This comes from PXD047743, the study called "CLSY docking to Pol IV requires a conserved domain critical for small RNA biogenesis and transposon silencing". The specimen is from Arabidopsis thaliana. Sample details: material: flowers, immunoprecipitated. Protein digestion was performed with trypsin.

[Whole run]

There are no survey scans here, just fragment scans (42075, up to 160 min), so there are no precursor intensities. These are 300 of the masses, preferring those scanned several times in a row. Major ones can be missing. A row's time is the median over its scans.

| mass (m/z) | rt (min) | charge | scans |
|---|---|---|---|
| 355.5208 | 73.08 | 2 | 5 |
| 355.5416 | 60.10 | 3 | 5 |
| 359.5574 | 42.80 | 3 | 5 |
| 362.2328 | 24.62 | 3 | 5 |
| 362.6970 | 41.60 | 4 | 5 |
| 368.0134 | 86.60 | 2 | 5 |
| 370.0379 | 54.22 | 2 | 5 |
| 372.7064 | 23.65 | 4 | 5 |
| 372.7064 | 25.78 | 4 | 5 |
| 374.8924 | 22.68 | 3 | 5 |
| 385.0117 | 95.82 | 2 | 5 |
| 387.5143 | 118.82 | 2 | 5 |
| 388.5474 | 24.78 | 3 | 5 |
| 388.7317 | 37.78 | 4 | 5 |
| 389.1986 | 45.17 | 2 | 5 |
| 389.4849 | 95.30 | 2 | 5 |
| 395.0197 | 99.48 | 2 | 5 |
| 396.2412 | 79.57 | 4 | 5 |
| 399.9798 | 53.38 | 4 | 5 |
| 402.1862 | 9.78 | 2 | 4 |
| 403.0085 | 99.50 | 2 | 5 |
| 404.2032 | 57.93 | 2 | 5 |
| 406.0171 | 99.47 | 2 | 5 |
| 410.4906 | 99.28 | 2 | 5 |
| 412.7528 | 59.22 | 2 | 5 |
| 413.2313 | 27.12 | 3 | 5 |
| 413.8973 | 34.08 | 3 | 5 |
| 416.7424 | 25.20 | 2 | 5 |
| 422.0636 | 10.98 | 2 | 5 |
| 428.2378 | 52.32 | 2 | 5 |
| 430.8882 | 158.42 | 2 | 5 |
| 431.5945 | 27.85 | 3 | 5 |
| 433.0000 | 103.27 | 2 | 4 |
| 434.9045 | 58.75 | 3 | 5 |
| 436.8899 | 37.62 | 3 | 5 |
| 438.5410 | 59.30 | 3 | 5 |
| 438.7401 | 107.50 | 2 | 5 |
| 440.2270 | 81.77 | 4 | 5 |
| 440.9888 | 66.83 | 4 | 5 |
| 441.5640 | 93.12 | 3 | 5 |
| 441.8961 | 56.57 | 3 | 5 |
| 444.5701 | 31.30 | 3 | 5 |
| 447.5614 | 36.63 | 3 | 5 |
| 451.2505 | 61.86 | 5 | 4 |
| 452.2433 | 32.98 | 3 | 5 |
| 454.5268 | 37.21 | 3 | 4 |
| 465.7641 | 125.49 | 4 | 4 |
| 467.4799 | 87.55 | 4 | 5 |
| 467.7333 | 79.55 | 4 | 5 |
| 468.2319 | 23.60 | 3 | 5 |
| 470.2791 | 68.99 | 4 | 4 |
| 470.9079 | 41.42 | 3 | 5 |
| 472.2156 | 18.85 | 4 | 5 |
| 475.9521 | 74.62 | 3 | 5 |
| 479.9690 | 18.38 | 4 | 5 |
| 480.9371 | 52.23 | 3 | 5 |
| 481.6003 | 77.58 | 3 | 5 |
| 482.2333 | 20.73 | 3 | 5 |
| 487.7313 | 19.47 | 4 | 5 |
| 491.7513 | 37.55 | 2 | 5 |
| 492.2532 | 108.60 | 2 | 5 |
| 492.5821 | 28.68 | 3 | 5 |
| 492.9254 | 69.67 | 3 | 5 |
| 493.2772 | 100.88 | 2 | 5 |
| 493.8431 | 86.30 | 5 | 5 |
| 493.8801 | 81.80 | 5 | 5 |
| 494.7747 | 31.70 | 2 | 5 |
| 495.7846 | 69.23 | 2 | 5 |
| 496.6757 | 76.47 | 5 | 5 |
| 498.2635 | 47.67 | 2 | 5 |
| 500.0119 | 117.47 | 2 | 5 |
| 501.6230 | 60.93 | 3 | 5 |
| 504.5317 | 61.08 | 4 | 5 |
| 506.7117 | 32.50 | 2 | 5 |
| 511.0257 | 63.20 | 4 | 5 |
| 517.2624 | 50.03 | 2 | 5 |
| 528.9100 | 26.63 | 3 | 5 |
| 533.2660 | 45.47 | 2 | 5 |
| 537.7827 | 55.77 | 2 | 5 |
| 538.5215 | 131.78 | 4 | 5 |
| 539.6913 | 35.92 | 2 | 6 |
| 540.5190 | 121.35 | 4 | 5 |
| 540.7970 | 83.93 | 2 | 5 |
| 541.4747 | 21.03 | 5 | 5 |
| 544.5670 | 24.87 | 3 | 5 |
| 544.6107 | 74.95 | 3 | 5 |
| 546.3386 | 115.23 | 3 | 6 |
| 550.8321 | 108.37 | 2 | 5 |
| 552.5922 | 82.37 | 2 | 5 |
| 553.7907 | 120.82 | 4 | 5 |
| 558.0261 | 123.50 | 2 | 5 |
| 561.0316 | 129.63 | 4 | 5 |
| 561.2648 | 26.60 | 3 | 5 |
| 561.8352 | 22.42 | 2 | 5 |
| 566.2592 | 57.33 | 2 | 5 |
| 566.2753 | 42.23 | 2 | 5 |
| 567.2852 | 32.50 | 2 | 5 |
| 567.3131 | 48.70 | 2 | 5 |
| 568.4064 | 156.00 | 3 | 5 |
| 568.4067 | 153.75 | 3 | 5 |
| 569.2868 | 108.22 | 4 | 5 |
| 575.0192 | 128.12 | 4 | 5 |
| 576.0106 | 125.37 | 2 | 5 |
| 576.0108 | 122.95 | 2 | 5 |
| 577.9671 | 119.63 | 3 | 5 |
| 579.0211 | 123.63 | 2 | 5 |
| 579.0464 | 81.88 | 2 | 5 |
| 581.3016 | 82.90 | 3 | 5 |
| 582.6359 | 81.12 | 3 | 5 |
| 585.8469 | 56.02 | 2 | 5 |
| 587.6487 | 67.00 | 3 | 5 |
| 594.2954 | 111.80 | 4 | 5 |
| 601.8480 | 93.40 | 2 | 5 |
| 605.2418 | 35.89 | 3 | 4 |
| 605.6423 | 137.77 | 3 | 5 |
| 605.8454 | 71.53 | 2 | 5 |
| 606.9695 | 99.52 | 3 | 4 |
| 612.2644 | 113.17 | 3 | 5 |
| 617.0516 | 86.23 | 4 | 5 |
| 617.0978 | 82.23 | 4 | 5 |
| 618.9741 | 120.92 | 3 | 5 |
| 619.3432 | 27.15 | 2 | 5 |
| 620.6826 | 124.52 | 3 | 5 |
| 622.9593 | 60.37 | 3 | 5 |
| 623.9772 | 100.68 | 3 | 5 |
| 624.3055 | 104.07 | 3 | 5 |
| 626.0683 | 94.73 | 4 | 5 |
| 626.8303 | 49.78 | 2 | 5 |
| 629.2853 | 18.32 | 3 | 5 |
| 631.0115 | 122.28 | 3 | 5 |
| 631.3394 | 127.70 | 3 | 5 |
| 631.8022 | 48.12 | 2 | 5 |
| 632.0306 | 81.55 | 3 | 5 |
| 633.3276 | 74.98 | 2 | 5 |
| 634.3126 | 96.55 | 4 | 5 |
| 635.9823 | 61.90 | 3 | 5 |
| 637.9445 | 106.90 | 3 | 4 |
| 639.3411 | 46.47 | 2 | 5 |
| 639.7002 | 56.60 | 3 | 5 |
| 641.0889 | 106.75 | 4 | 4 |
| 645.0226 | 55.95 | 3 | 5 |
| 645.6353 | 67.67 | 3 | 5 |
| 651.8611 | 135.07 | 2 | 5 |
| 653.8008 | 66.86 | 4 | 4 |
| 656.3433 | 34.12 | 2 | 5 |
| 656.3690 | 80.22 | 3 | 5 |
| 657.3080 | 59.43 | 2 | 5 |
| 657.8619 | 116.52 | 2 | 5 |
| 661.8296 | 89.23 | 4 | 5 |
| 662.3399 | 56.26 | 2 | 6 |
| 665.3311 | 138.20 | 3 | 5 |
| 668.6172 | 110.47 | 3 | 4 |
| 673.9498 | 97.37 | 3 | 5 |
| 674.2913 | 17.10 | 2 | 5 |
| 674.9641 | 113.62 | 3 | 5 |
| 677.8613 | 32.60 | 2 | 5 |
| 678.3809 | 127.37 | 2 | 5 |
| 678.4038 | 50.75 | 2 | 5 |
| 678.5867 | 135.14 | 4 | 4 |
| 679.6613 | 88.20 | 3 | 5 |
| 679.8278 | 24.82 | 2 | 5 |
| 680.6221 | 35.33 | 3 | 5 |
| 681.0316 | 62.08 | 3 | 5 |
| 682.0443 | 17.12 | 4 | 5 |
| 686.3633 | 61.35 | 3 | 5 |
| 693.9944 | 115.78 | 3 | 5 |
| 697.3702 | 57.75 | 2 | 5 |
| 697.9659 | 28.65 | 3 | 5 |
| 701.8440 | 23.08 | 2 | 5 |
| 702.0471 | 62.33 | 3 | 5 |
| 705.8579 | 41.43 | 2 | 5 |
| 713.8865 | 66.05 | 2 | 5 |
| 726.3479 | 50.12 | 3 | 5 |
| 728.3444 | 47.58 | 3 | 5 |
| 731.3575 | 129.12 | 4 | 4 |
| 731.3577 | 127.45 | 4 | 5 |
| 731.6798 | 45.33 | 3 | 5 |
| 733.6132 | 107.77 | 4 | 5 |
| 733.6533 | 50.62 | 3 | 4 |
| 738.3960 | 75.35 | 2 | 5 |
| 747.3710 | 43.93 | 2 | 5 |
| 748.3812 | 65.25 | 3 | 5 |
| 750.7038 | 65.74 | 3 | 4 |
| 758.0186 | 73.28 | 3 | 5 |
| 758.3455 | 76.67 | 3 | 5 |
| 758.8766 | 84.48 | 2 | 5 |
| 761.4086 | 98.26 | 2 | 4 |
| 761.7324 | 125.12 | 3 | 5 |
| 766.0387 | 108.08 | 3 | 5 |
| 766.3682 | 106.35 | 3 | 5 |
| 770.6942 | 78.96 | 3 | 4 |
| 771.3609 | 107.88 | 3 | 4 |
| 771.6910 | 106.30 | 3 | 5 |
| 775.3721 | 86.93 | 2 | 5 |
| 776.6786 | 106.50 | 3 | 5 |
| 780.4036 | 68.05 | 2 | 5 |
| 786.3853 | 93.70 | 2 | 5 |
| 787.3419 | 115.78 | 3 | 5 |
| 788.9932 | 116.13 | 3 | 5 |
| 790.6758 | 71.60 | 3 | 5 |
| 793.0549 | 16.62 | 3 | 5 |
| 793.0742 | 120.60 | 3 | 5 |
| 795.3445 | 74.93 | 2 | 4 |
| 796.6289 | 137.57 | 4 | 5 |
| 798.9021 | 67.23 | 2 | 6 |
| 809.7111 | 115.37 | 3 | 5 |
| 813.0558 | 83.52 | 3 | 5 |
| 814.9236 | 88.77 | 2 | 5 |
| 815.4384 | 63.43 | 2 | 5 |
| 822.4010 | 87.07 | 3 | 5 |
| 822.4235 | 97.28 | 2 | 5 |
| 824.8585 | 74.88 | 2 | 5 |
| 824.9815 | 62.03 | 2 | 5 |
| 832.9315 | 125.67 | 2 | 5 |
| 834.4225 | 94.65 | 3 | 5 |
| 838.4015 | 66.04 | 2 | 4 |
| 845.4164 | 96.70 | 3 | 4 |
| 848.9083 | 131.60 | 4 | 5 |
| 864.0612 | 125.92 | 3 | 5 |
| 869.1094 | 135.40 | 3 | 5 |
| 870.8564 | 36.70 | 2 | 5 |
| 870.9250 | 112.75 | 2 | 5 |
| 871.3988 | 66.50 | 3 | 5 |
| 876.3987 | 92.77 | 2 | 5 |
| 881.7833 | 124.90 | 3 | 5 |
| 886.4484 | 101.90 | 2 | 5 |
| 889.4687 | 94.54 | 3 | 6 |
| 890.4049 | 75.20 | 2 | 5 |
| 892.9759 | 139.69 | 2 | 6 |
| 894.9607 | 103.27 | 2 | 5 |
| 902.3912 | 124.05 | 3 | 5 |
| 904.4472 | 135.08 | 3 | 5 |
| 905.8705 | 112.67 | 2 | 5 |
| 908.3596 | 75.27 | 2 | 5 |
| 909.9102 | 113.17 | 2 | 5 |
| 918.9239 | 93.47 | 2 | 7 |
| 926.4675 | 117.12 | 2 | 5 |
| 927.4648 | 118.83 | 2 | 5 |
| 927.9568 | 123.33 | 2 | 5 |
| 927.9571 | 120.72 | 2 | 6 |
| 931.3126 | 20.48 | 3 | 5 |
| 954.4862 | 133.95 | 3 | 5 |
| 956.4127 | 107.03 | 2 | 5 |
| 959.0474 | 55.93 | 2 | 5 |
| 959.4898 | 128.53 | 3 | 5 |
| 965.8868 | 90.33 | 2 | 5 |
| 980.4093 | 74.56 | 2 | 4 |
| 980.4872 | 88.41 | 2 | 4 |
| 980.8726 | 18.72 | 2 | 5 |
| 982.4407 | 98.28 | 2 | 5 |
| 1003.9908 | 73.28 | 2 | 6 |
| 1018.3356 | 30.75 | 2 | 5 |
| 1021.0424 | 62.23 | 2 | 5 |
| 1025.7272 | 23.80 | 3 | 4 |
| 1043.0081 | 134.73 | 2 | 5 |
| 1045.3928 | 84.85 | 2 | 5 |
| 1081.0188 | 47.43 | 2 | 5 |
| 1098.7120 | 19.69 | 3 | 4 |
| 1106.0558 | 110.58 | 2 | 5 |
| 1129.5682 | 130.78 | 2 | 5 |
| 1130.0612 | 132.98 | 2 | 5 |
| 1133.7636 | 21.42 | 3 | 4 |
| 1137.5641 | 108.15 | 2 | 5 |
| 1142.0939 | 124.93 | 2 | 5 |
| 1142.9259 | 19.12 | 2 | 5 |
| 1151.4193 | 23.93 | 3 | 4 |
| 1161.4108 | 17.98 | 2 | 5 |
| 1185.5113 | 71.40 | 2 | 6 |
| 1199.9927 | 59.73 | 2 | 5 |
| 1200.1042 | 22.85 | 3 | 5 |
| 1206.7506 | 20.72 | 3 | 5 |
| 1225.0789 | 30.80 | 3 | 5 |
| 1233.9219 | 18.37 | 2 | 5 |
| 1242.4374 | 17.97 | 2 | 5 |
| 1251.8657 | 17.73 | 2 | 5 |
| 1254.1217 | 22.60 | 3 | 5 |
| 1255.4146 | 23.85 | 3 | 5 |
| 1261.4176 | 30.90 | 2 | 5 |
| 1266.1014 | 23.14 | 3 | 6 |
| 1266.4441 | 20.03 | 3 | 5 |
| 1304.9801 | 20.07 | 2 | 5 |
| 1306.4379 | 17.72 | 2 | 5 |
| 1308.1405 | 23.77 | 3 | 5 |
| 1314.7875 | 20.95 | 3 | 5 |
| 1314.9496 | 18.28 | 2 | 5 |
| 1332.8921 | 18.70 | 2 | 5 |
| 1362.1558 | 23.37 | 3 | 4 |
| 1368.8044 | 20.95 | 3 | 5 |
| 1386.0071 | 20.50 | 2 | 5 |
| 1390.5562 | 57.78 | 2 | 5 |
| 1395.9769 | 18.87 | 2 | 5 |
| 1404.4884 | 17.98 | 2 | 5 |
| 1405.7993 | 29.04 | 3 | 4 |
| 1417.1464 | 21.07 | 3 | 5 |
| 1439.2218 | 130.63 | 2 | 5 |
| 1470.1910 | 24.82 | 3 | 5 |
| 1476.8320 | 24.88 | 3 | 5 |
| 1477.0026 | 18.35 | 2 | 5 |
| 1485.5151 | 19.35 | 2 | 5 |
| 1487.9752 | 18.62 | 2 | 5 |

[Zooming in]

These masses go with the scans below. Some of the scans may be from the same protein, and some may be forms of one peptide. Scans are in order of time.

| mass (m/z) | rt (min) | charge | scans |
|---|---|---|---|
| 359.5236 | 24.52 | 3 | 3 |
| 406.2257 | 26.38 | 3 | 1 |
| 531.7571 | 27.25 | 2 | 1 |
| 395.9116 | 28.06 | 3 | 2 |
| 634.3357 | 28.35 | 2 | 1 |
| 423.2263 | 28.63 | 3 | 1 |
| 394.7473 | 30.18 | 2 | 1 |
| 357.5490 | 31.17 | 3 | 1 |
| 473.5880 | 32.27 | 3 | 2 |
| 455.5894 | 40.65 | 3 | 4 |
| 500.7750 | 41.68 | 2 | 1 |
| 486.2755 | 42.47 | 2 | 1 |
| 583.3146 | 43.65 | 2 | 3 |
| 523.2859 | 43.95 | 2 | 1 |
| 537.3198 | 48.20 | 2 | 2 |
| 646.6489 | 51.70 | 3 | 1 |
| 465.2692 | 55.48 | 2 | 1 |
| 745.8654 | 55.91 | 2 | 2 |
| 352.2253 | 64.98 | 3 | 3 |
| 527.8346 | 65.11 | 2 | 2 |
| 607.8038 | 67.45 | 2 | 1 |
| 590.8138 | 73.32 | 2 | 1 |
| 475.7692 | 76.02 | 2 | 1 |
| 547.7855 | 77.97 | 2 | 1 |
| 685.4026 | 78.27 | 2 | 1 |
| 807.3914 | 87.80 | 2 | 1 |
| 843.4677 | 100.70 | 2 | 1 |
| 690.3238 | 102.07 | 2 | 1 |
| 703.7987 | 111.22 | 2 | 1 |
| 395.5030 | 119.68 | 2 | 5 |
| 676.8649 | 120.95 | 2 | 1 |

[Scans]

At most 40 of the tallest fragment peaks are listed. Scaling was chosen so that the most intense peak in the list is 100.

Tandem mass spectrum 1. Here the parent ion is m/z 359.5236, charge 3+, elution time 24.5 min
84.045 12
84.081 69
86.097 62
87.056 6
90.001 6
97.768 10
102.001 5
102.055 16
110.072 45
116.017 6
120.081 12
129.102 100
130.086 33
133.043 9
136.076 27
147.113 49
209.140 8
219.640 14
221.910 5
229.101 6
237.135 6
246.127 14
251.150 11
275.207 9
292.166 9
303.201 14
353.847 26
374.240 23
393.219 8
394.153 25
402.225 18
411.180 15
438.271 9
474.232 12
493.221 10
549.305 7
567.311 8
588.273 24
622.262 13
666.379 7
Matches: {"C[Carbamidomethyl]LHVEYKK": "very high, 99%"}
From: Very-long-chain 3-oxoacyl-CoA reductase 1 (KCR1, Q8L9C4)
Peak assignments: {"imm. E-18": 84.045, "imm. K-17": 84.081, "imm. L/I": 86.097, "imm. E": 102.055, "imm. H": 110.072, "y1-18": 129.102, "y1-17": 130.086, "a1": 133.043, "imm. Y": 136.076, "y1": 147.113, "int. HV-28": 209.140, "y3^2": 219.640, "int. HV": 237.135, "a2": 246.127, "int. LH": 251.150, "y2": 275.207, "int. YK": 292.166, "prec-17^3": 353.847, "y6-18^2": 393.219, "y6^2": 402.225, "b3": 411.180, "y3": 438.271, "y4-18": 549.305, "y4": 567.311, "y5": 666.379}

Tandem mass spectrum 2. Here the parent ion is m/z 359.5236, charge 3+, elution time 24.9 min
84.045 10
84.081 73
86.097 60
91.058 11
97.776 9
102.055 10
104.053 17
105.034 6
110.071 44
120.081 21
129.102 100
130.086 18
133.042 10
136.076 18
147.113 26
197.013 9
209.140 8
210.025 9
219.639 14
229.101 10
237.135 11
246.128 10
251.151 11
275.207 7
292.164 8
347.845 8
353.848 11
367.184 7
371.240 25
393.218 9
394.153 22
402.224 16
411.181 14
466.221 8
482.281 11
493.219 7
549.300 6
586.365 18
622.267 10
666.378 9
Same precursor as scan 1 and at about the same time. The peaks in common include that scan's b3, y1, y2, y3^2, y5 and y6^2.
Matches: {"C[Carbamidomethyl]LHVEYKK": "very high, 99%"}
From: Very-long-chain 3-oxoacyl-CoA reductase 1 (KCR1, Q8L9C4)
Peak assignments: {"imm. E-18": 84.045, "imm. K-17": 84.081, "imm. L/I": 86.097, "imm. E": 102.055, "imm. H": 110.071, "y1-18": 129.102, "y1-17": 130.086, "a1": 133.042, "imm. Y": 136.076, "y1": 147.113, "y3^2": 219.639, "a2": 246.128, "y2": 275.207, "prec-17^3": 353.848, "y6-18^2": 393.218, "y6^2": 402.224, "b3": 411.181, "y4-18": 549.300, "y5": 666.378}

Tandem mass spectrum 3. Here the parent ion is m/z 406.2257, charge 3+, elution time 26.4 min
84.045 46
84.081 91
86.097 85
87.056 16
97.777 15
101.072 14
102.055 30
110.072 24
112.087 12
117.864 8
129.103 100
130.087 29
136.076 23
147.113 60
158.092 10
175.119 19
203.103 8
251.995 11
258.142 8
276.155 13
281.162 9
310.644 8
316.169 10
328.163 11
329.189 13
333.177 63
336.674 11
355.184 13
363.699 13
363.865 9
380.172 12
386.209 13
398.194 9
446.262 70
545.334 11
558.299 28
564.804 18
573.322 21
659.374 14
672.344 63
Matches: {"ATRTQNVLGEK": "very high, 99%"}
From: Small ribosomal subunit protein uS3z (RPS3A, Q9SIP7) (or a close relative)
Peak assignments: {"imm. E-18": 84.045, "imm. K-17": 84.081, "imm. L/I": 86.097, "imm. N": 87.056, "imm. Q": 101.072, "imm. E": 102.055, "imm. R-17": 112.087, "y1-18": 129.103, "y1-17": 130.087, "y1": 147.113, "y2-18": 258.142, "y2": 276.155, "b6-17^2": 328.163, "b3": 329.189, "y3": 333.177, "b6^2": 336.674, "b7^2": 386.209, "y4": 446.262, "y5": 545.334, "b5": 558.299, "y10-17^2": 564.804, "y10^2": 573.322, "y6": 659.374, "b6": 672.344}

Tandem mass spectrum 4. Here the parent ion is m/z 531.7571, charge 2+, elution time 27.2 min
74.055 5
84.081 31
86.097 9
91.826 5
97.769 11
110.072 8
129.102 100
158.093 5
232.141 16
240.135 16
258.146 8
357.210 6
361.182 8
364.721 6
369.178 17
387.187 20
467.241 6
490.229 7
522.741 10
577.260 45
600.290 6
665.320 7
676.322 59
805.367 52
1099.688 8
Matches: {"[Acetyl]-SKEVSEEGR": "very high, 99%"}
From: Probable aquaporin PIP2-8 (PIP2-8, Q9ZVX8)
Peak assignments: {"imm. K-17": 84.081, "y1-17": 158.093, "y2": 232.141, "b2-18": 240.135, "b2": 258.146, "y3": 361.182, "b3-18": 369.178, "b3": 387.187, "y8^2": 467.241, "y4": 490.229, "prec-18^2": 522.741, "y5": 577.260, "y6": 676.322, "y7": 805.367}

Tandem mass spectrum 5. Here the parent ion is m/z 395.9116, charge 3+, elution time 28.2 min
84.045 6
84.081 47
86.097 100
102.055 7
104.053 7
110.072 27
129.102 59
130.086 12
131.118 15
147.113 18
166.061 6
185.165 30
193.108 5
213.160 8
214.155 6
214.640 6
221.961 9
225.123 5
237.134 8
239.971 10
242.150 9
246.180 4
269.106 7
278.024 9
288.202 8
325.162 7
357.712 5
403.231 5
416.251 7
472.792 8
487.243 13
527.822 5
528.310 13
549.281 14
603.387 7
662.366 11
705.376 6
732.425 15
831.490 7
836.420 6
Matches: {"LQLVEAEKKK": "very high, 99%"}
From: V-type proton ATPase subunit E1 (VHA-E1, Q39258) (or a close relative)
Peak assignments: {"imm. E-18": 84.045, "imm. K-17": 84.081, "imm. L/I": 86.097, "imm. E": 102.055, "y1-18": 129.102, "y1-17": 130.086, "y1": 147.113, "a2": 214.155, "b2-17": 225.123, "b2": 242.150, "y6-18^2": 357.712, "y7^2": 416.251, "y8^2": 472.792, "y9-18^2": 527.822, "y9-17^2": 528.310, "y5": 603.387, "y6": 732.425, "y7": 831.490}

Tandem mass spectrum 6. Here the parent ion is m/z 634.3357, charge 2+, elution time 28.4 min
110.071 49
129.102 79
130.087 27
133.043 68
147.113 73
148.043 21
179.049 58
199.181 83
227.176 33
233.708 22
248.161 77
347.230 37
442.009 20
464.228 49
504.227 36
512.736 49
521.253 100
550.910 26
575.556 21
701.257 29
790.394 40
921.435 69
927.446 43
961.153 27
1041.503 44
Matches: {"LINHENAEVTK": "very high, 99%"}
From: V-type proton ATPase subunit H (VHA-H, Q9LX65)
Peak assignments: {"imm. H": 110.071, "y1-18": 129.102, "y1-17": 130.087, "y1": 147.113, "a2": 199.181, "b2": 227.176, "y2": 248.161, "y3": 347.230, "y8^2": 464.228, "y9-17^2": 512.736, "y9^2": 521.253, "y7": 790.394, "b8": 921.435, "y8": 927.446, "y9": 1041.503}

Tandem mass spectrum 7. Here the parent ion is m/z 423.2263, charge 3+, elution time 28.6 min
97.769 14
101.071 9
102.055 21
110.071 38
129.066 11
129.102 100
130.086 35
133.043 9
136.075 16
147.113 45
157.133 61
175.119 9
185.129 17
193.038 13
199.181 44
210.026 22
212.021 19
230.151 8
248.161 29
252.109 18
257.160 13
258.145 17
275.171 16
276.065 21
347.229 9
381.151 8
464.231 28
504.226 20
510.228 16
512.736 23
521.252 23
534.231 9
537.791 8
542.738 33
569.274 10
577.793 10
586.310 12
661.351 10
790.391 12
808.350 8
Same neutral mass as scan 6, at another charge and at about the same time. Shared peaks include that scan's y1, y2, y3, y7, y8^2 and y9^2.
Matches: {"LINHENAEVTK": "very high, 99%"}
From: V-type proton ATPase subunit H (VHA-H, Q9LX65)
Peak assignments: {"imm. E": 102.055, "imm. H": 110.071, "y1-18": 129.102, "y1-17": 130.086, "y1": 147.113, "a2": 199.181, "y2-18": 230.151, "y2": 248.161, "y3": 347.229, "int. NHE": 381.151, "y8^2": 464.231, "y9-17^2": 512.736, "y9^2": 521.252, "y10-17^2": 569.274, "y10^2": 577.793, "y6": 661.351, "y7": 790.391}

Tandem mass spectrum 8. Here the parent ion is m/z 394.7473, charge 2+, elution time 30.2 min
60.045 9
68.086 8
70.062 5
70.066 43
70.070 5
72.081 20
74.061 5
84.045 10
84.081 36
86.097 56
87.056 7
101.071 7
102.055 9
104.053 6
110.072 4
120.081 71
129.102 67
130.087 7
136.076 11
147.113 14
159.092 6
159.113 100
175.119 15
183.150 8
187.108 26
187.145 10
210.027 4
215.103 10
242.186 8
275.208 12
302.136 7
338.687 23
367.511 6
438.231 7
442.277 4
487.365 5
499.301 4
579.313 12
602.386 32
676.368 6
Matches: unassigned

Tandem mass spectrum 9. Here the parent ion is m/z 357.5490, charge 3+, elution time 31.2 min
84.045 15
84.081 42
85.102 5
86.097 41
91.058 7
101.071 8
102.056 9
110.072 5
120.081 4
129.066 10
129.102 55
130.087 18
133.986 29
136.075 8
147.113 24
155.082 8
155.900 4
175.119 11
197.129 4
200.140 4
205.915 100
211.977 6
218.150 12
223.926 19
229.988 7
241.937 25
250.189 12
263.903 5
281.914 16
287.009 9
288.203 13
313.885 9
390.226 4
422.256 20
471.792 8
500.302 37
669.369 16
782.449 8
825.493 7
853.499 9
Matches: {"AGVVRQELAK": "very high, 99%"}
From: Large ribosomal subunit protein eL14y (RPL14B, Q9T043)
Peak assignments: {"imm. E-18": 84.045, "imm. K-17": 84.081, "imm. L/I": 86.097, "a2": 101.071, "imm. E": 102.056, "b2": 129.066, "y1-18": 129.102, "y1-17": 130.087, "y1": 147.113, "a3": 200.140, "y2": 218.150, "y7^2": 422.256, "y8^2": 471.792, "y9^2": 500.302, "y7-18": 825.493, "b8": 853.499}

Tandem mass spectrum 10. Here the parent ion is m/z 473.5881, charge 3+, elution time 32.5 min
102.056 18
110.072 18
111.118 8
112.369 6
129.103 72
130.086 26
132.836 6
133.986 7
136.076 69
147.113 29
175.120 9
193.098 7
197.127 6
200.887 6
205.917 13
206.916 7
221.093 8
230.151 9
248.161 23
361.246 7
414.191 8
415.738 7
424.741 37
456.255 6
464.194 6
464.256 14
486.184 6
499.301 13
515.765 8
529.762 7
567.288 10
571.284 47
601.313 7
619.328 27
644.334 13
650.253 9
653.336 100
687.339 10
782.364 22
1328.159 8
Matches: {"IGERDTKEELTK": "very high, 99%"}
From: Probable calcium-binding protein CML20 (CML20, O82659)
Peak assignments: {"imm. E": 102.056, "y1-18": 129.103, "y1-17": 130.086, "y1": 147.113, "y2-18": 230.151, "y2": 248.161, "y3": 361.246, "y7-18^2": 415.738, "y7^2": 424.741, "b4": 456.255, "b9^2": 529.762, "b5": 571.284, "y5": 619.328, "y11-18^2": 644.334, "y11^2": 653.336}

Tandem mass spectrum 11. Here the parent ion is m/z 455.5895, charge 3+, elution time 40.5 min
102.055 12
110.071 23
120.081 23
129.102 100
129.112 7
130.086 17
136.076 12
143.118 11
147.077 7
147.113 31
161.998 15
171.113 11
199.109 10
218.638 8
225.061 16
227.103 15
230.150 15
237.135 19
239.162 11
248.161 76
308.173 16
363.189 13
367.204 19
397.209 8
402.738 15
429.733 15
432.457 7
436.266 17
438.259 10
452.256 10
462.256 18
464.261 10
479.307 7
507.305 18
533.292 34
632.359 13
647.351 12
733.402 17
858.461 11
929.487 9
Matches: {"AKVHAPEVAVDTK": "very high, 99%"}
From: V-type proton ATPase subunit E1 (VHA-E1, Q39258)
Peak assignments: {"imm. E": 102.055, "imm. H": 110.071, "y1-18": 129.102, "y1-17": 130.086, "int. VA-28": 143.118, "y1": 147.113, "int. VA": 171.113, "int. PE-28": 199.109, "b4^2": 218.638, "int. PE": 227.103, "y2-18": 230.150, "int. VH": 237.135, "y2": 248.161, "y6-17^2": 308.173, "y3": 363.189, "b7^2": 367.204, "int. APEV": 397.209, "y8^2": 429.733, "b4": 436.266, "b9^2": 452.256, "y4": 462.256, "a5": 479.307, "b5": 507.305, "y5": 533.292, "y6": 632.359, "y12^2": 647.351, "b7": 733.402, "y8": 858.461, "y9": 929.487}

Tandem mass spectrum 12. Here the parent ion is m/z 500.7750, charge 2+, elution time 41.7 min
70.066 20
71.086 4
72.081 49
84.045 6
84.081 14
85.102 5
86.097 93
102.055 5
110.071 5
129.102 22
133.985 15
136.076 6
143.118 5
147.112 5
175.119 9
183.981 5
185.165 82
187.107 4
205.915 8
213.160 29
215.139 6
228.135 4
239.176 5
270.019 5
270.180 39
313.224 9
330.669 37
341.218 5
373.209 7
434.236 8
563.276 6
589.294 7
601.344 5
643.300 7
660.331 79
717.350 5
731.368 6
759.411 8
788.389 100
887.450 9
Matches: {"LVGAPETSRA": "very high, 99%"}
From: V-type proton ATPase subunit E2 (VHA-E2, Q9C9Z8)
Peak assignments: {"imm. P": 70.066, "imm. V": 72.081, "imm. E-18": 84.045, "imm. L/I": 86.097, "imm. E": 102.055, "a2": 185.165, "b2": 213.160, "int. VGA": 228.135, "b3": 270.180, "a4": 313.224, "y6^2": 330.669, "b4": 341.218, "y4": 434.236, "y5": 563.276, "y6-17": 643.300, "y6": 660.331, "y7": 731.368, "y8": 788.389, "y9": 887.450}

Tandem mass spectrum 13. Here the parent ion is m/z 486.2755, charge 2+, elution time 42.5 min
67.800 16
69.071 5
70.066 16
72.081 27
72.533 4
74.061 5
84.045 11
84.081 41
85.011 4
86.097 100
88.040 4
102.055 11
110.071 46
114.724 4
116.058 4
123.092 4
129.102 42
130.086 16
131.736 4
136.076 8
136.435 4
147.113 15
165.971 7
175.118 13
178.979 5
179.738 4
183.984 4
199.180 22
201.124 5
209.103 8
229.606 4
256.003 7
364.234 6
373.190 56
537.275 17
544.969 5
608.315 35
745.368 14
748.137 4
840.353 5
Matches: {"LIHAFSQR": "high, 95%"}
From: Protein RER1C (RER1C, Q9ZWI7)
Peak assignments: {"imm. Q-17": 84.045, "imm. L/I": 86.097, "imm. H": 110.071, "y1": 175.118, "a2": 199.180, "int. HA": 209.103, "b3": 364.234, "y6^2": 373.190, "y4": 537.275, "y5": 608.315, "y6": 745.368}

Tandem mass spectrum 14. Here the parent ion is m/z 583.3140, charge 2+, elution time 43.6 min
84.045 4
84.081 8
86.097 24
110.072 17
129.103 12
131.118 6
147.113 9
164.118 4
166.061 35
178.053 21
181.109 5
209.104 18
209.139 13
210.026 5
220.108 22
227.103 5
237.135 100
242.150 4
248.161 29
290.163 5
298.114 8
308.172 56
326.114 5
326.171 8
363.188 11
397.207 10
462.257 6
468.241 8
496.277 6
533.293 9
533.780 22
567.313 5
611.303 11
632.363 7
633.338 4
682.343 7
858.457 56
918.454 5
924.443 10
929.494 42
Relative to scan 11, this peptide measures about 199.13 Da lighter. Recurring here: that scan's y1, y2, y3, y4, y5, y6, y8 and y9. Moved by the same mass: scan 11's b4 to 237.135 (b2 here), b5 to 308.172 (b3 here).
Matches: {"VHAPEVAVDTK": "very high, 99%"}
From: V-type proton ATPase subunit E1 (VHA-E1, Q39258)
Peak assignments: {"imm. E-18": 84.045, "imm. K-17": 84.081, "imm. H": 110.072, "y1-18": 129.103, "y1": 147.113, "int. HA-28": 181.109, "int. HA": 209.104, "a2": 209.139, "int. PE": 227.103, "b2": 237.135, "y2": 248.161, "b3-18": 290.163, "b3": 308.172, "int. PEV": 326.171, "y3": 363.188, "int. APEV": 397.207, "y4": 462.257, "int. PEVAV": 496.277, "y5": 533.293, "y10^2": 533.780, "int. PEVAVD": 611.303, "y6": 632.363, "b6": 633.338, "y8": 858.457, "y9": 929.494}

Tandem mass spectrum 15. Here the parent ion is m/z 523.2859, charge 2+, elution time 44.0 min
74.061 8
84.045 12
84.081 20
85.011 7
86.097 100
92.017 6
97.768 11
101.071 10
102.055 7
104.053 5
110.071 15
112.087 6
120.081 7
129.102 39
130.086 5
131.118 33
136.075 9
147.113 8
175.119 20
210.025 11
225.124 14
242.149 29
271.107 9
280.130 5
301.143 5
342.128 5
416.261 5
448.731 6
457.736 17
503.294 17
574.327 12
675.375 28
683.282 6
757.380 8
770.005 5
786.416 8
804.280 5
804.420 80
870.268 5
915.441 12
Matches: {"LQETASLQR": "very high, 99%"}
From: ABC transporter B family member 2 (ABCB2, Q8LPK2)
Peak assignments: {"imm. T": 74.061, "imm. E-18": 84.045, "imm. L/I": 86.097, "imm. Q": 101.071, "imm. E": 102.055, "imm. R-17": 112.087, "y1": 175.119, "b2-17": 225.124, "b2": 242.149, "y3": 416.261, "y8-18^2": 457.736, "y4": 503.294, "y5": 574.327, "y6": 675.375, "y7-18": 786.416, "y7": 804.420, "y8-17": 915.441}

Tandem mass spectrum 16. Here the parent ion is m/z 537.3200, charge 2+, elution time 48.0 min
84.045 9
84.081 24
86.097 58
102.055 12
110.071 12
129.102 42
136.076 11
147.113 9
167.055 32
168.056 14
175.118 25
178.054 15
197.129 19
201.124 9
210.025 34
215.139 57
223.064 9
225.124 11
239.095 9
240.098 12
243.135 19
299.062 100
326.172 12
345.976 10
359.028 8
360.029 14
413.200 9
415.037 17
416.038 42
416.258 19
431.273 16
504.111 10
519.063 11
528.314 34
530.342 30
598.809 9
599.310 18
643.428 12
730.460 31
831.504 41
Matches: {"ELTSLVQKR": "very high, 99%"}
From: Small ribosomal subunit protein uS3z (RPS3A, Q9SIP7) (or a close relative)
Peak assignments: {"imm. E-18": 84.045, "imm. K-17": 84.081, "imm. L/I": 86.097, "a1": 102.055, "y1": 175.118, "int. SL": 201.124, "a2": 215.139, "b2-18": 225.124, "b2": 243.135, "b3-18": 326.172, "b4-18": 413.200, "y7^2": 416.258, "y3": 431.273, "prec-18^2": 528.314, "y4": 530.342, "y5": 643.428, "y6": 730.460, "y7": 831.504}

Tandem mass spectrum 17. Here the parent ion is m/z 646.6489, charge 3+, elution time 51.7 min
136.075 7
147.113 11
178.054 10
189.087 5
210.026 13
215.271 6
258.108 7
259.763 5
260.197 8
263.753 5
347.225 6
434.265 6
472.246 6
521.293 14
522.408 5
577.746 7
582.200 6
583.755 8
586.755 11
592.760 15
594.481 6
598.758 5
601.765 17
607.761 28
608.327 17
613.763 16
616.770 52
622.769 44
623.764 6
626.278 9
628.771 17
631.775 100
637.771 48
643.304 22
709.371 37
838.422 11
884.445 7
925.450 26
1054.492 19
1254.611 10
Matches: {"LKDDGNLQESETSSSSIK": "very high, 99%"}
From: ATP-dependent zinc metalloprotease FTSH 9, chloroplastic (FTSH9, Q9FIM2)
Peak assignments: {"y1": 147.113, "y2": 260.197, "y3": 347.225, "y4": 434.265, "b4": 472.246, "y5": 521.293, "y6": 608.327, "b6-17": 626.278, "b6": 643.304, "y7": 709.371, "y8": 838.422, "b8": 884.445, "y9": 925.450, "y10": 1054.492}

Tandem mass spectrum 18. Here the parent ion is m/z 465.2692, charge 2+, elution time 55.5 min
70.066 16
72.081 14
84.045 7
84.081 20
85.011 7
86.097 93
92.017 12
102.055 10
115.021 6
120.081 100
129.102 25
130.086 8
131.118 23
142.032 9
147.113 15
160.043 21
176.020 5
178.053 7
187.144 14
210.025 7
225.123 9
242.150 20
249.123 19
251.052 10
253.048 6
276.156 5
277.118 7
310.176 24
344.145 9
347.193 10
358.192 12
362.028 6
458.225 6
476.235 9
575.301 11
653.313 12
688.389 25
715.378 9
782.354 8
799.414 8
Relative to scan 5, this peptide measures about 256.19 Da lighter. Shared peaks include scan 5's b2 and y1. Moved by the same mass: that scan's y5 to 347.193 (y3 here), y6 to 476.235 (y4 here), y7 to 575.301 (y5 here).
Matches: {"LQLVEAEK": "very high, 99%"}
From: V-type proton ATPase subunit E1 (VHA-E1, Q39258) (or a close relative)
Peak assignments: {"imm. V": 72.081, "imm. E-18": 84.045, "imm. K-17": 84.081, "imm. L/I": 86.097, "imm. E": 102.055, "y1-18": 129.102, "y1-17": 130.086, "y1": 147.113, "b2-17": 225.123, "b2": 242.150, "y2": 276.156, "y3": 347.193, "y4-18": 458.225, "y4": 476.235, "y5": 575.301, "y6": 688.389, "y7-17": 799.414}

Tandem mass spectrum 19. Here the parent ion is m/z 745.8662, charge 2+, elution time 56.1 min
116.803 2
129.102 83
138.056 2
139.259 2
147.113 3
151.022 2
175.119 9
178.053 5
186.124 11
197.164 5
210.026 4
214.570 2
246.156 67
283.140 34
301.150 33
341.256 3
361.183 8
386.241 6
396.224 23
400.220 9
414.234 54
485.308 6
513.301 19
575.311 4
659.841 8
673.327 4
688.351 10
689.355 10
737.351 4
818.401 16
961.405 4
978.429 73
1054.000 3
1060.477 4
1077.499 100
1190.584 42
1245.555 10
Matches: {"DGKIVC[Carbamidomethyl]ENTLDAR": "very high, 99%"}
From: V-type proton ATPase subunit E1 (VHA-E1, Q39258) (or a close relative)
Peak assignments: {"y1": 175.119, "int. GK": 186.124, "y2": 246.156, "b3-18": 283.140, "b3": 301.150, "int. KIV": 341.256, "y3": 361.183, "a4": 386.241, "b4-18": 396.224, "b4": 414.234, "a5": 485.308, "b5": 513.301, "y5": 575.311, "y11^2": 659.841, "b6": 673.327, "y12^2": 688.351, "y6": 689.355, "prec-17^2": 737.351, "y7": 818.401, "y8-17": 961.405, "y8": 978.429, "y9-17": 1060.477, "y9": 1077.499, "y10": 1190.584}

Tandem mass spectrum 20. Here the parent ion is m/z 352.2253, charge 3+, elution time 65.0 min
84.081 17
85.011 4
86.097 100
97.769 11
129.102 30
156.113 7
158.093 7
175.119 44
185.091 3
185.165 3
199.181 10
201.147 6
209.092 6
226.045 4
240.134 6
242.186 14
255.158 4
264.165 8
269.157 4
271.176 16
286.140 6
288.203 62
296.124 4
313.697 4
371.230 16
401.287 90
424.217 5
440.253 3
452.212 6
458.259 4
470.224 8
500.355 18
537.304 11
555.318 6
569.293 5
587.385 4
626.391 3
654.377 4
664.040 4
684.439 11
Matches: {"LKEPSVLLR": "very high, 98%"}
From: V-type proton ATPase subunit E1 (VHA-E1, Q39258) (or a close relative)
Peak assignments: {"imm. K-17": 84.081, "imm. L/I": 86.097, "y1-17": 158.093, "y1": 175.119, "int. PS": 185.091, "y3^2": 201.147, "b2": 242.186, "b5-18^2": 269.157, "y2-17": 271.176, "y2": 288.203, "b3": 371.230, "y3": 401.287, "y4": 500.355, "b5-18": 537.304, "b5": 555.318, "y5": 587.385, "a6": 626.391, "b6": 654.377, "y6": 684.439}

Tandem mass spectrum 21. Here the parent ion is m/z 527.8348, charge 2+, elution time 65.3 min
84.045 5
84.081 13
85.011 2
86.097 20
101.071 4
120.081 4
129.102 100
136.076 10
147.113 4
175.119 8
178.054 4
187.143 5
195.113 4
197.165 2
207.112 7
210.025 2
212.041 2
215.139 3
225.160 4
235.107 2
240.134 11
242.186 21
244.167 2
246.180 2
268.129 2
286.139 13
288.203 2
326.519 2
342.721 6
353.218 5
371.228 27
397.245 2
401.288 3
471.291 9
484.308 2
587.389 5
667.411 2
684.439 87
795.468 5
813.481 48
Same neutral mass as scan 20, at another charge and at about the same time. Recurring here: scan 20's b2, b3, y1, y2, y3, y5 and y6.
Matches: {"LKEPSVLLR": "very high, 99%"}
From: V-type proton ATPase subunit E1 (VHA-E1, Q39258) (or a close relative)
Peak assignments: {"imm. E-18": 84.045, "imm. K-17": 84.081, "imm. L/I": 86.097, "y1": 175.119, "b2-17": 225.160, "b2": 242.186, "y2": 288.203, "y6^2": 342.721, "b3-18": 353.218, "b3": 371.228, "int. PSVL": 397.245, "y3": 401.288, "y8^2": 471.291, "y5": 587.389, "y6-17": 667.411, "y6": 684.439, "y7-18": 795.468, "y7": 813.481}

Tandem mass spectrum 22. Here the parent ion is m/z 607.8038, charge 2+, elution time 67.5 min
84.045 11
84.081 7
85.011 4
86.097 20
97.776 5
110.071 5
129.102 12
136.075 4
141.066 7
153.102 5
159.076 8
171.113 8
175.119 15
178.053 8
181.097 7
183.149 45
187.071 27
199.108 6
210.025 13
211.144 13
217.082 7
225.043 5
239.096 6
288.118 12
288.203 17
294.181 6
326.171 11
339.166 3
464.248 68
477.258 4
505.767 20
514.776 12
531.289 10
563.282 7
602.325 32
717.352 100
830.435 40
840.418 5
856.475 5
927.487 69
Matches: {"ADTPIDANEIR": "very high, 99%"}
From: T4O12.22 (Q9LQR7)
Peak assignments: {"imm. E-18": 84.045, "imm. L/I": 86.097, "a2": 159.076, "int. TP-28": 171.113, "y1": 175.119, "int. TP-18": 181.097, "int. PI-28": 183.149, "b2": 187.071, "int. TP": 199.108, "int. PI": 211.144, "int. DT": 217.082, "b3": 288.118, "y2": 288.203, "int. PID": 326.171, "y8^2": 464.248, "y9-18^2": 505.767, "y9^2": 514.776, "y4": 531.289, "y10-18^2": 563.282, "y5": 602.325, "y6": 717.352, "y7": 830.435, "y8": 927.487}

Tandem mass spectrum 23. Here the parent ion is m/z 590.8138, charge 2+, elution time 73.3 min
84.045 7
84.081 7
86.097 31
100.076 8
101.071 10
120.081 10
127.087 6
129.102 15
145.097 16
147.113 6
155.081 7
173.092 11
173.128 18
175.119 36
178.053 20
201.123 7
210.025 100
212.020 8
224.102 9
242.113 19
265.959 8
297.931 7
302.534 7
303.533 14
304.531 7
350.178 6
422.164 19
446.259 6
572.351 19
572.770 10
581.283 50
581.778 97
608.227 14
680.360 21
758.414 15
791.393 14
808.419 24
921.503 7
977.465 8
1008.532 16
Matches: {"ATSIQSFAVEK": "very high, 99%"}
From: hypothetical protein (AT9943_LOCUS19033, A0A7G2F853)
Peak assignments: {"imm. E-18": 84.045, "imm. K-17": 84.081, "imm. L/I": 86.097, "imm. Q": 101.071, "imm. F": 120.081, "y1-18": 129.102, "a2": 145.097, "y1": 147.113, "b2-18": 155.081, "b2": 173.092, "b3-18": 242.113, "y4": 446.259, "y6": 680.360, "y7-17": 791.393, "y7": 808.419, "y8": 921.503, "y9": 1008.532}

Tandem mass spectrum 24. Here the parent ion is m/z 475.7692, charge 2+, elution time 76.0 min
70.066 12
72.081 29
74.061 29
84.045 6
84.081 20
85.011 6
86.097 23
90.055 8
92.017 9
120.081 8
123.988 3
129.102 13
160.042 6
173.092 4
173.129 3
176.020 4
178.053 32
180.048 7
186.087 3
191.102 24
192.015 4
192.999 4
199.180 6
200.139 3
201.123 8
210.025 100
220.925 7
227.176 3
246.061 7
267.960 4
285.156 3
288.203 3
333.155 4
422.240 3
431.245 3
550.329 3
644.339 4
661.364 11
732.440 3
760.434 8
Matches: {"KSLFGQVTA": "high, 90%"}
From: V-type proton ATPase subunit E1 (VHA-E1, Q39258)
Peak assignments: {"imm. V": 72.081, "imm. T": 74.061, "imm. Q-17": 84.045, "imm. K-17": 84.081, "imm. L/I": 86.097, "y1": 90.055, "imm. F": 120.081, "y2-18": 173.092, "y2": 191.102, "int. GQV": 285.156, "int. FGQ": 333.155, "b8-18^2": 422.240, "b8^2": 431.245, "b6-17": 644.339, "b6": 661.364, "a7": 732.440, "b7": 760.434}

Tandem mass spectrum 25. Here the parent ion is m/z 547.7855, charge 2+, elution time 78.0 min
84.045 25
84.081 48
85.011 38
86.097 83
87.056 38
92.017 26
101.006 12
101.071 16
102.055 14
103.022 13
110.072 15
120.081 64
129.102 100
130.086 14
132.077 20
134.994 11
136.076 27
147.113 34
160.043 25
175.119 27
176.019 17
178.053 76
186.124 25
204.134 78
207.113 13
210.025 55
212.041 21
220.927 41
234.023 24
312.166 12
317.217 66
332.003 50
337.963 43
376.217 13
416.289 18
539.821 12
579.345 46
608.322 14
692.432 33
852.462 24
Matches: {"AGNC[Carbamidomethyl]LYVLGK": "very high, 99%"}
From: Uncharacterized TPR repeat-containing protein At2g32450 (At2g32450, Q8S8L9) (or a close relative)
Peak assignments: {"imm. K-17": 84.081, "imm. L/I": 86.097, "imm. N": 87.056, "a2": 101.071, "y1-18": 129.102, "y1-17": 130.086, "imm. Y": 136.076, "y1": 147.113, "y2-18": 186.124, "y2": 204.134, "y3": 317.217, "y4": 416.289, "y5": 579.345, "y6": 692.432, "y7": 852.462}

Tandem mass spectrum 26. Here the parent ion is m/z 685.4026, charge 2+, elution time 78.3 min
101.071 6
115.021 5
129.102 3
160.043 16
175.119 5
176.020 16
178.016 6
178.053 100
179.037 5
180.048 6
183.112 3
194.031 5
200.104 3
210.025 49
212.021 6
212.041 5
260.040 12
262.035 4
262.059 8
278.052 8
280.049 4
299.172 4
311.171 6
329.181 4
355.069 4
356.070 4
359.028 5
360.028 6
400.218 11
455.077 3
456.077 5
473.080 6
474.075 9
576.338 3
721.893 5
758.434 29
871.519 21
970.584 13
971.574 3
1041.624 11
Matches: {"VTQAVLPNMLKR": "high, 90%"}
From: Very-long-chain 3-oxoacyl-CoA reductase 1 (KCR1, Q8L9C4)
Peak assignments: {"imm. Q": 101.071, "y1": 175.119, "b2-18": 183.112, "int. QAV": 299.172, "b3-18": 311.171, "b3": 329.181, "b4": 400.218, "y6": 758.434, "y7": 871.519, "y8": 970.584, "y9": 1041.624}

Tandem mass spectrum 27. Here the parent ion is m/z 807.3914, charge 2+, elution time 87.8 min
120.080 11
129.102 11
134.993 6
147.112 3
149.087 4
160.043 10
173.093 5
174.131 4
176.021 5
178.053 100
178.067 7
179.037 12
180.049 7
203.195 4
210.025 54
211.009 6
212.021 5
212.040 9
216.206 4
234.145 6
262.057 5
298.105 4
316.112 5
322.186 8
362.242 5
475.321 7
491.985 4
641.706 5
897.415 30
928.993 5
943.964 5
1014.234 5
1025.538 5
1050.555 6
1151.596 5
Matches: {"EADFTTDDMILSKK": "high, 90%"}
From: Chloroplast stem-loop binding protein of 41 kDa b, chloroplastic (CSP41B, Q9SA52)
Peak assignments: {"imm. F": 120.080, "y1-18": 129.102, "y1": 147.112, "a2": 173.093, "b3-18": 298.105, "b3": 316.112, "y3": 362.242, "y4": 475.321, "y9": 1050.555, "y10": 1151.596}

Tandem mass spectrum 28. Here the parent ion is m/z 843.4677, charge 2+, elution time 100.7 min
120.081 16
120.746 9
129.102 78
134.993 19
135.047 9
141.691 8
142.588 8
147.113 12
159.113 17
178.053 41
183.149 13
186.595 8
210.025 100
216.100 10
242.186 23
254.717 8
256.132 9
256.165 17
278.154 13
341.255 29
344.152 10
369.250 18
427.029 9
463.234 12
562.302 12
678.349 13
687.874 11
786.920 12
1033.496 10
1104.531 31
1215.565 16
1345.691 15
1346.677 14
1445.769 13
Matches: {"IKVLQAQDDIVNAMK": "very high, 99%"}
From: V-type proton ATPase subunit E1 (VHA-E1, Q39258) (or a close relative)
Peak assignments: {"y1-18": 129.102, "y1": 147.113, "b2": 242.186, "y2": 278.154, "b3": 341.255, "y4": 463.234, "y5": 562.302, "y14^2": 786.920, "y9": 1033.496, "y10": 1104.531, "y11-17": 1215.565, "y12": 1345.691}

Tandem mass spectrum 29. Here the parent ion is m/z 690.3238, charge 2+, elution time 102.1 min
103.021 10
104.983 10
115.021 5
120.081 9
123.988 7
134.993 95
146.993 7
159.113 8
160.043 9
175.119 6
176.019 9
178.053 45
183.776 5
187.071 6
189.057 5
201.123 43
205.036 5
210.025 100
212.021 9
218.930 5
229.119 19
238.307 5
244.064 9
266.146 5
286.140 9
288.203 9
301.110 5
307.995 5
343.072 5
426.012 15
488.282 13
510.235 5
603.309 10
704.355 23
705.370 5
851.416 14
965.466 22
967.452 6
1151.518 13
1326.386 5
Matches: {"DLGENFTDAEIR": "very high, 99%"}
From: Probable calcium-binding protein CML20 (CML20, O82659)
Peak assignments: {"imm. F": 120.081, "y1": 175.119, "a2": 201.123, "b2": 229.119, "b3": 286.140, "y2": 288.203, "y4": 488.282, "y5": 603.309, "y6": 704.355, "y7": 851.416, "y8": 965.466}

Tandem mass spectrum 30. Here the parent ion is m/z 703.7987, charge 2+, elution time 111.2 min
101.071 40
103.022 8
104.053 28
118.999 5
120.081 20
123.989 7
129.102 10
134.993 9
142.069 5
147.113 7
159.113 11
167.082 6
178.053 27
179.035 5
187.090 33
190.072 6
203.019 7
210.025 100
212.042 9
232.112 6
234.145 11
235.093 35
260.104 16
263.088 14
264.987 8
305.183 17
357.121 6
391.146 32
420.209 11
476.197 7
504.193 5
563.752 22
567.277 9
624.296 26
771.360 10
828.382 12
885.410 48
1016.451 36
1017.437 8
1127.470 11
Matches: {"MMQMGGFGFDASK": "very high, 99%"}
From: ER membrane protein complex subunit 3 (At4g12590, Q9SU27)
Peak assignments: {"imm. Q": 101.071, "imm. M": 104.053, "imm. F": 120.081, "y1-18": 129.102, "y1": 147.113, "int. MQ-28": 232.112, "y2": 234.145, "a2": 235.093, "int. MQ": 260.104, "b2": 263.088, "y3": 305.183, "b3": 391.146, "y4": 420.209, "y11-18^2": 563.752, "y5": 567.277, "y6": 624.296, "y7": 771.360, "y8": 828.382, "y9": 885.410, "y10": 1016.451}

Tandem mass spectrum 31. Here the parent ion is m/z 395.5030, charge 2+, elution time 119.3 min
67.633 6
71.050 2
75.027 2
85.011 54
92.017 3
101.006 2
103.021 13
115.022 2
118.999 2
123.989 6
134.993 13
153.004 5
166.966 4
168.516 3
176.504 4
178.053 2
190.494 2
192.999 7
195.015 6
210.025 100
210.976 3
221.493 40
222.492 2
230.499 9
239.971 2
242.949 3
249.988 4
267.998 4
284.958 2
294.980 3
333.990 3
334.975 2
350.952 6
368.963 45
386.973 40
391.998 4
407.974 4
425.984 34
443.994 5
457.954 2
Matches: no confident match

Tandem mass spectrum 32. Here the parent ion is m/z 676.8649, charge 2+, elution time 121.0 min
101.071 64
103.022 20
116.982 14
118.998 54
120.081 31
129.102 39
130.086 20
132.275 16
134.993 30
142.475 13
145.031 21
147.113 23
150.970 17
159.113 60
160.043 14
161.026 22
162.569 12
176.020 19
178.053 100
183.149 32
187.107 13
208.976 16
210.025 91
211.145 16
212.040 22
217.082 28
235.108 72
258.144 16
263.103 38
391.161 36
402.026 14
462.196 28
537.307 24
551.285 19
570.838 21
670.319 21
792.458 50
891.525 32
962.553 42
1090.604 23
Matches: {"DFQAVLKEFQK": "very high, 99%"}
From: Syntaxin-22 (SYP22, P93654) (or a close relative)
Peak assignments: {"imm. Q": 101.071, "imm. F": 120.081, "y1-18": 129.102, "y1-17": 130.086, "y1": 147.113, "a2": 235.108, "y2-17": 258.144, "b2": 263.103, "b3": 391.161, "b4": 462.196, "y9-17^2": 537.307, "y4": 551.285, "y6": 792.458, "y7": 891.525, "y8": 962.553, "y9": 1090.604}

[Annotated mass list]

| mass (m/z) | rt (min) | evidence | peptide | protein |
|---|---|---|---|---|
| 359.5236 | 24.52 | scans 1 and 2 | C[Carbamidomethyl]LHVEYKK | KCR1 |
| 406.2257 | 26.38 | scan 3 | ATRTQNVLGEK | RPS3A (or a close relative) |
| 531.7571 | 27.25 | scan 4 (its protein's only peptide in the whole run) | [Acetyl]-SKEVSEEGR | PIP2-8 (rests on one peptide) |
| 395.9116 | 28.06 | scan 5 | LQLVEAEKKK | VHA-E1 (or a close relative) |
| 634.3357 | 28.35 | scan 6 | LINHENAEVTK | VHA-H |
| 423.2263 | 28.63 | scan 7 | LINHENAEVTK | VHA-H |
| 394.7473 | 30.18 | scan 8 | unlabelled | - |
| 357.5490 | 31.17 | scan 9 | AGVVRQELAK | RPL14B |
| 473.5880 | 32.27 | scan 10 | IGERDTKEELTK | CML20 |
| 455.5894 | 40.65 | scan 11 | AKVHAPEVAVDTK | VHA-E1 |
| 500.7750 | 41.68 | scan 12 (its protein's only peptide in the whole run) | LVGAPETSRA | VHA-E2 (rests on one peptide) |
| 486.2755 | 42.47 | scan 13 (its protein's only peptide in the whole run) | LIHAFSQR | RER1C (rests on one peptide) |
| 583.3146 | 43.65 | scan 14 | VHAPEVAVDTK | VHA-E1 |
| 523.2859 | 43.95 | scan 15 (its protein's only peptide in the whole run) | LQETASLQR | ABCB2 (rests on one peptide) |
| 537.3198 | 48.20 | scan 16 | ELTSLVQKR | RPS3A (or a close relative) |
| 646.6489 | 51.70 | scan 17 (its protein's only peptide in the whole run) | LKDDGNLQESETSSSSIK | FTSH9 (rests on one peptide) |
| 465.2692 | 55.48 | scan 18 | LQLVEAEK | VHA-E1 (or a close relative) |
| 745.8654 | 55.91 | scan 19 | DGKIVC[Carbamidomethyl]ENTLDAR | VHA-E1 (or a close relative) |
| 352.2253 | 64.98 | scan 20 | LKEPSVLLR | VHA-E1 (or a close relative) |
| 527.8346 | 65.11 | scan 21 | LKEPSVLLR | VHA-E1 (or a close relative) |
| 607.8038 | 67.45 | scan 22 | ADTPIDANEIR | T4O12.22 (Q9LQR7) |
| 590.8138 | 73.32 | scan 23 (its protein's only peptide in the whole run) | ATSIQSFAVEK | hypothetical protein (A0A7G2F853) (rests on one peptide) |
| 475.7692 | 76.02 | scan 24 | KSLFGQVTA | VHA-E1 |
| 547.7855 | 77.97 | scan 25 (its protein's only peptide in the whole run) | AGNC[Carbamidomethyl]LYVLGK | At2g32450 (or a close relative) (rests on one peptide) |
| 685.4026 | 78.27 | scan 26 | VTQAVLPNMLKR | KCR1 |
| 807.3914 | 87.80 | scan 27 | EADFTTDDMILSKK | CSP41B |
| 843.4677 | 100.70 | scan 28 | IKVLQAQDDIVNAMK | VHA-E1 (or a close relative) |
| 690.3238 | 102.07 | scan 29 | DLGENFTDAEIR | CML20 |
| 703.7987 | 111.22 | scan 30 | MMQMGGFGFDASK | ER membrane protein complex subunit 3 (Q9SU27) |
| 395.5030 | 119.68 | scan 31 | unlabelled | - |
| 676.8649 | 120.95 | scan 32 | DFQAVLKEFQK | SYP22 (or a close relative) |

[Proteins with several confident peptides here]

- Scans 1, 2 and 26: 2 peptides of Very-long-chain 3-oxoacyl-CoA reductase 1 (KCR1, Q8L9C4). These scans cover residues 170-181 and 219-226 of its 318 residues.
- Scans 3 and 16: 2 peptides of Small ribosomal subunit protein uS3z (RPS3A, Q9SIP7). These scans cover residues 52-62 and 68-76 of its 250 residues. Each could also come from a close relative.
- Scans 5, 11, 14, 18, 19, 20, 21, 24 and 28: 8 peptides of V-type proton ATPase subunit E1 (VHA-E1, Q39258). These scans cover residues 41-50, 79-93, 125-133, 157-169, 196-208 and 222-230 of its 230 residues. 5 of the peptides could also come from a close relative.
- Scans 10 and 29: 2 peptides of Probable calcium-binding protein CML20 (CML20, O82659). These scans cover residues 92-103 and 127-138 of its 169 residues.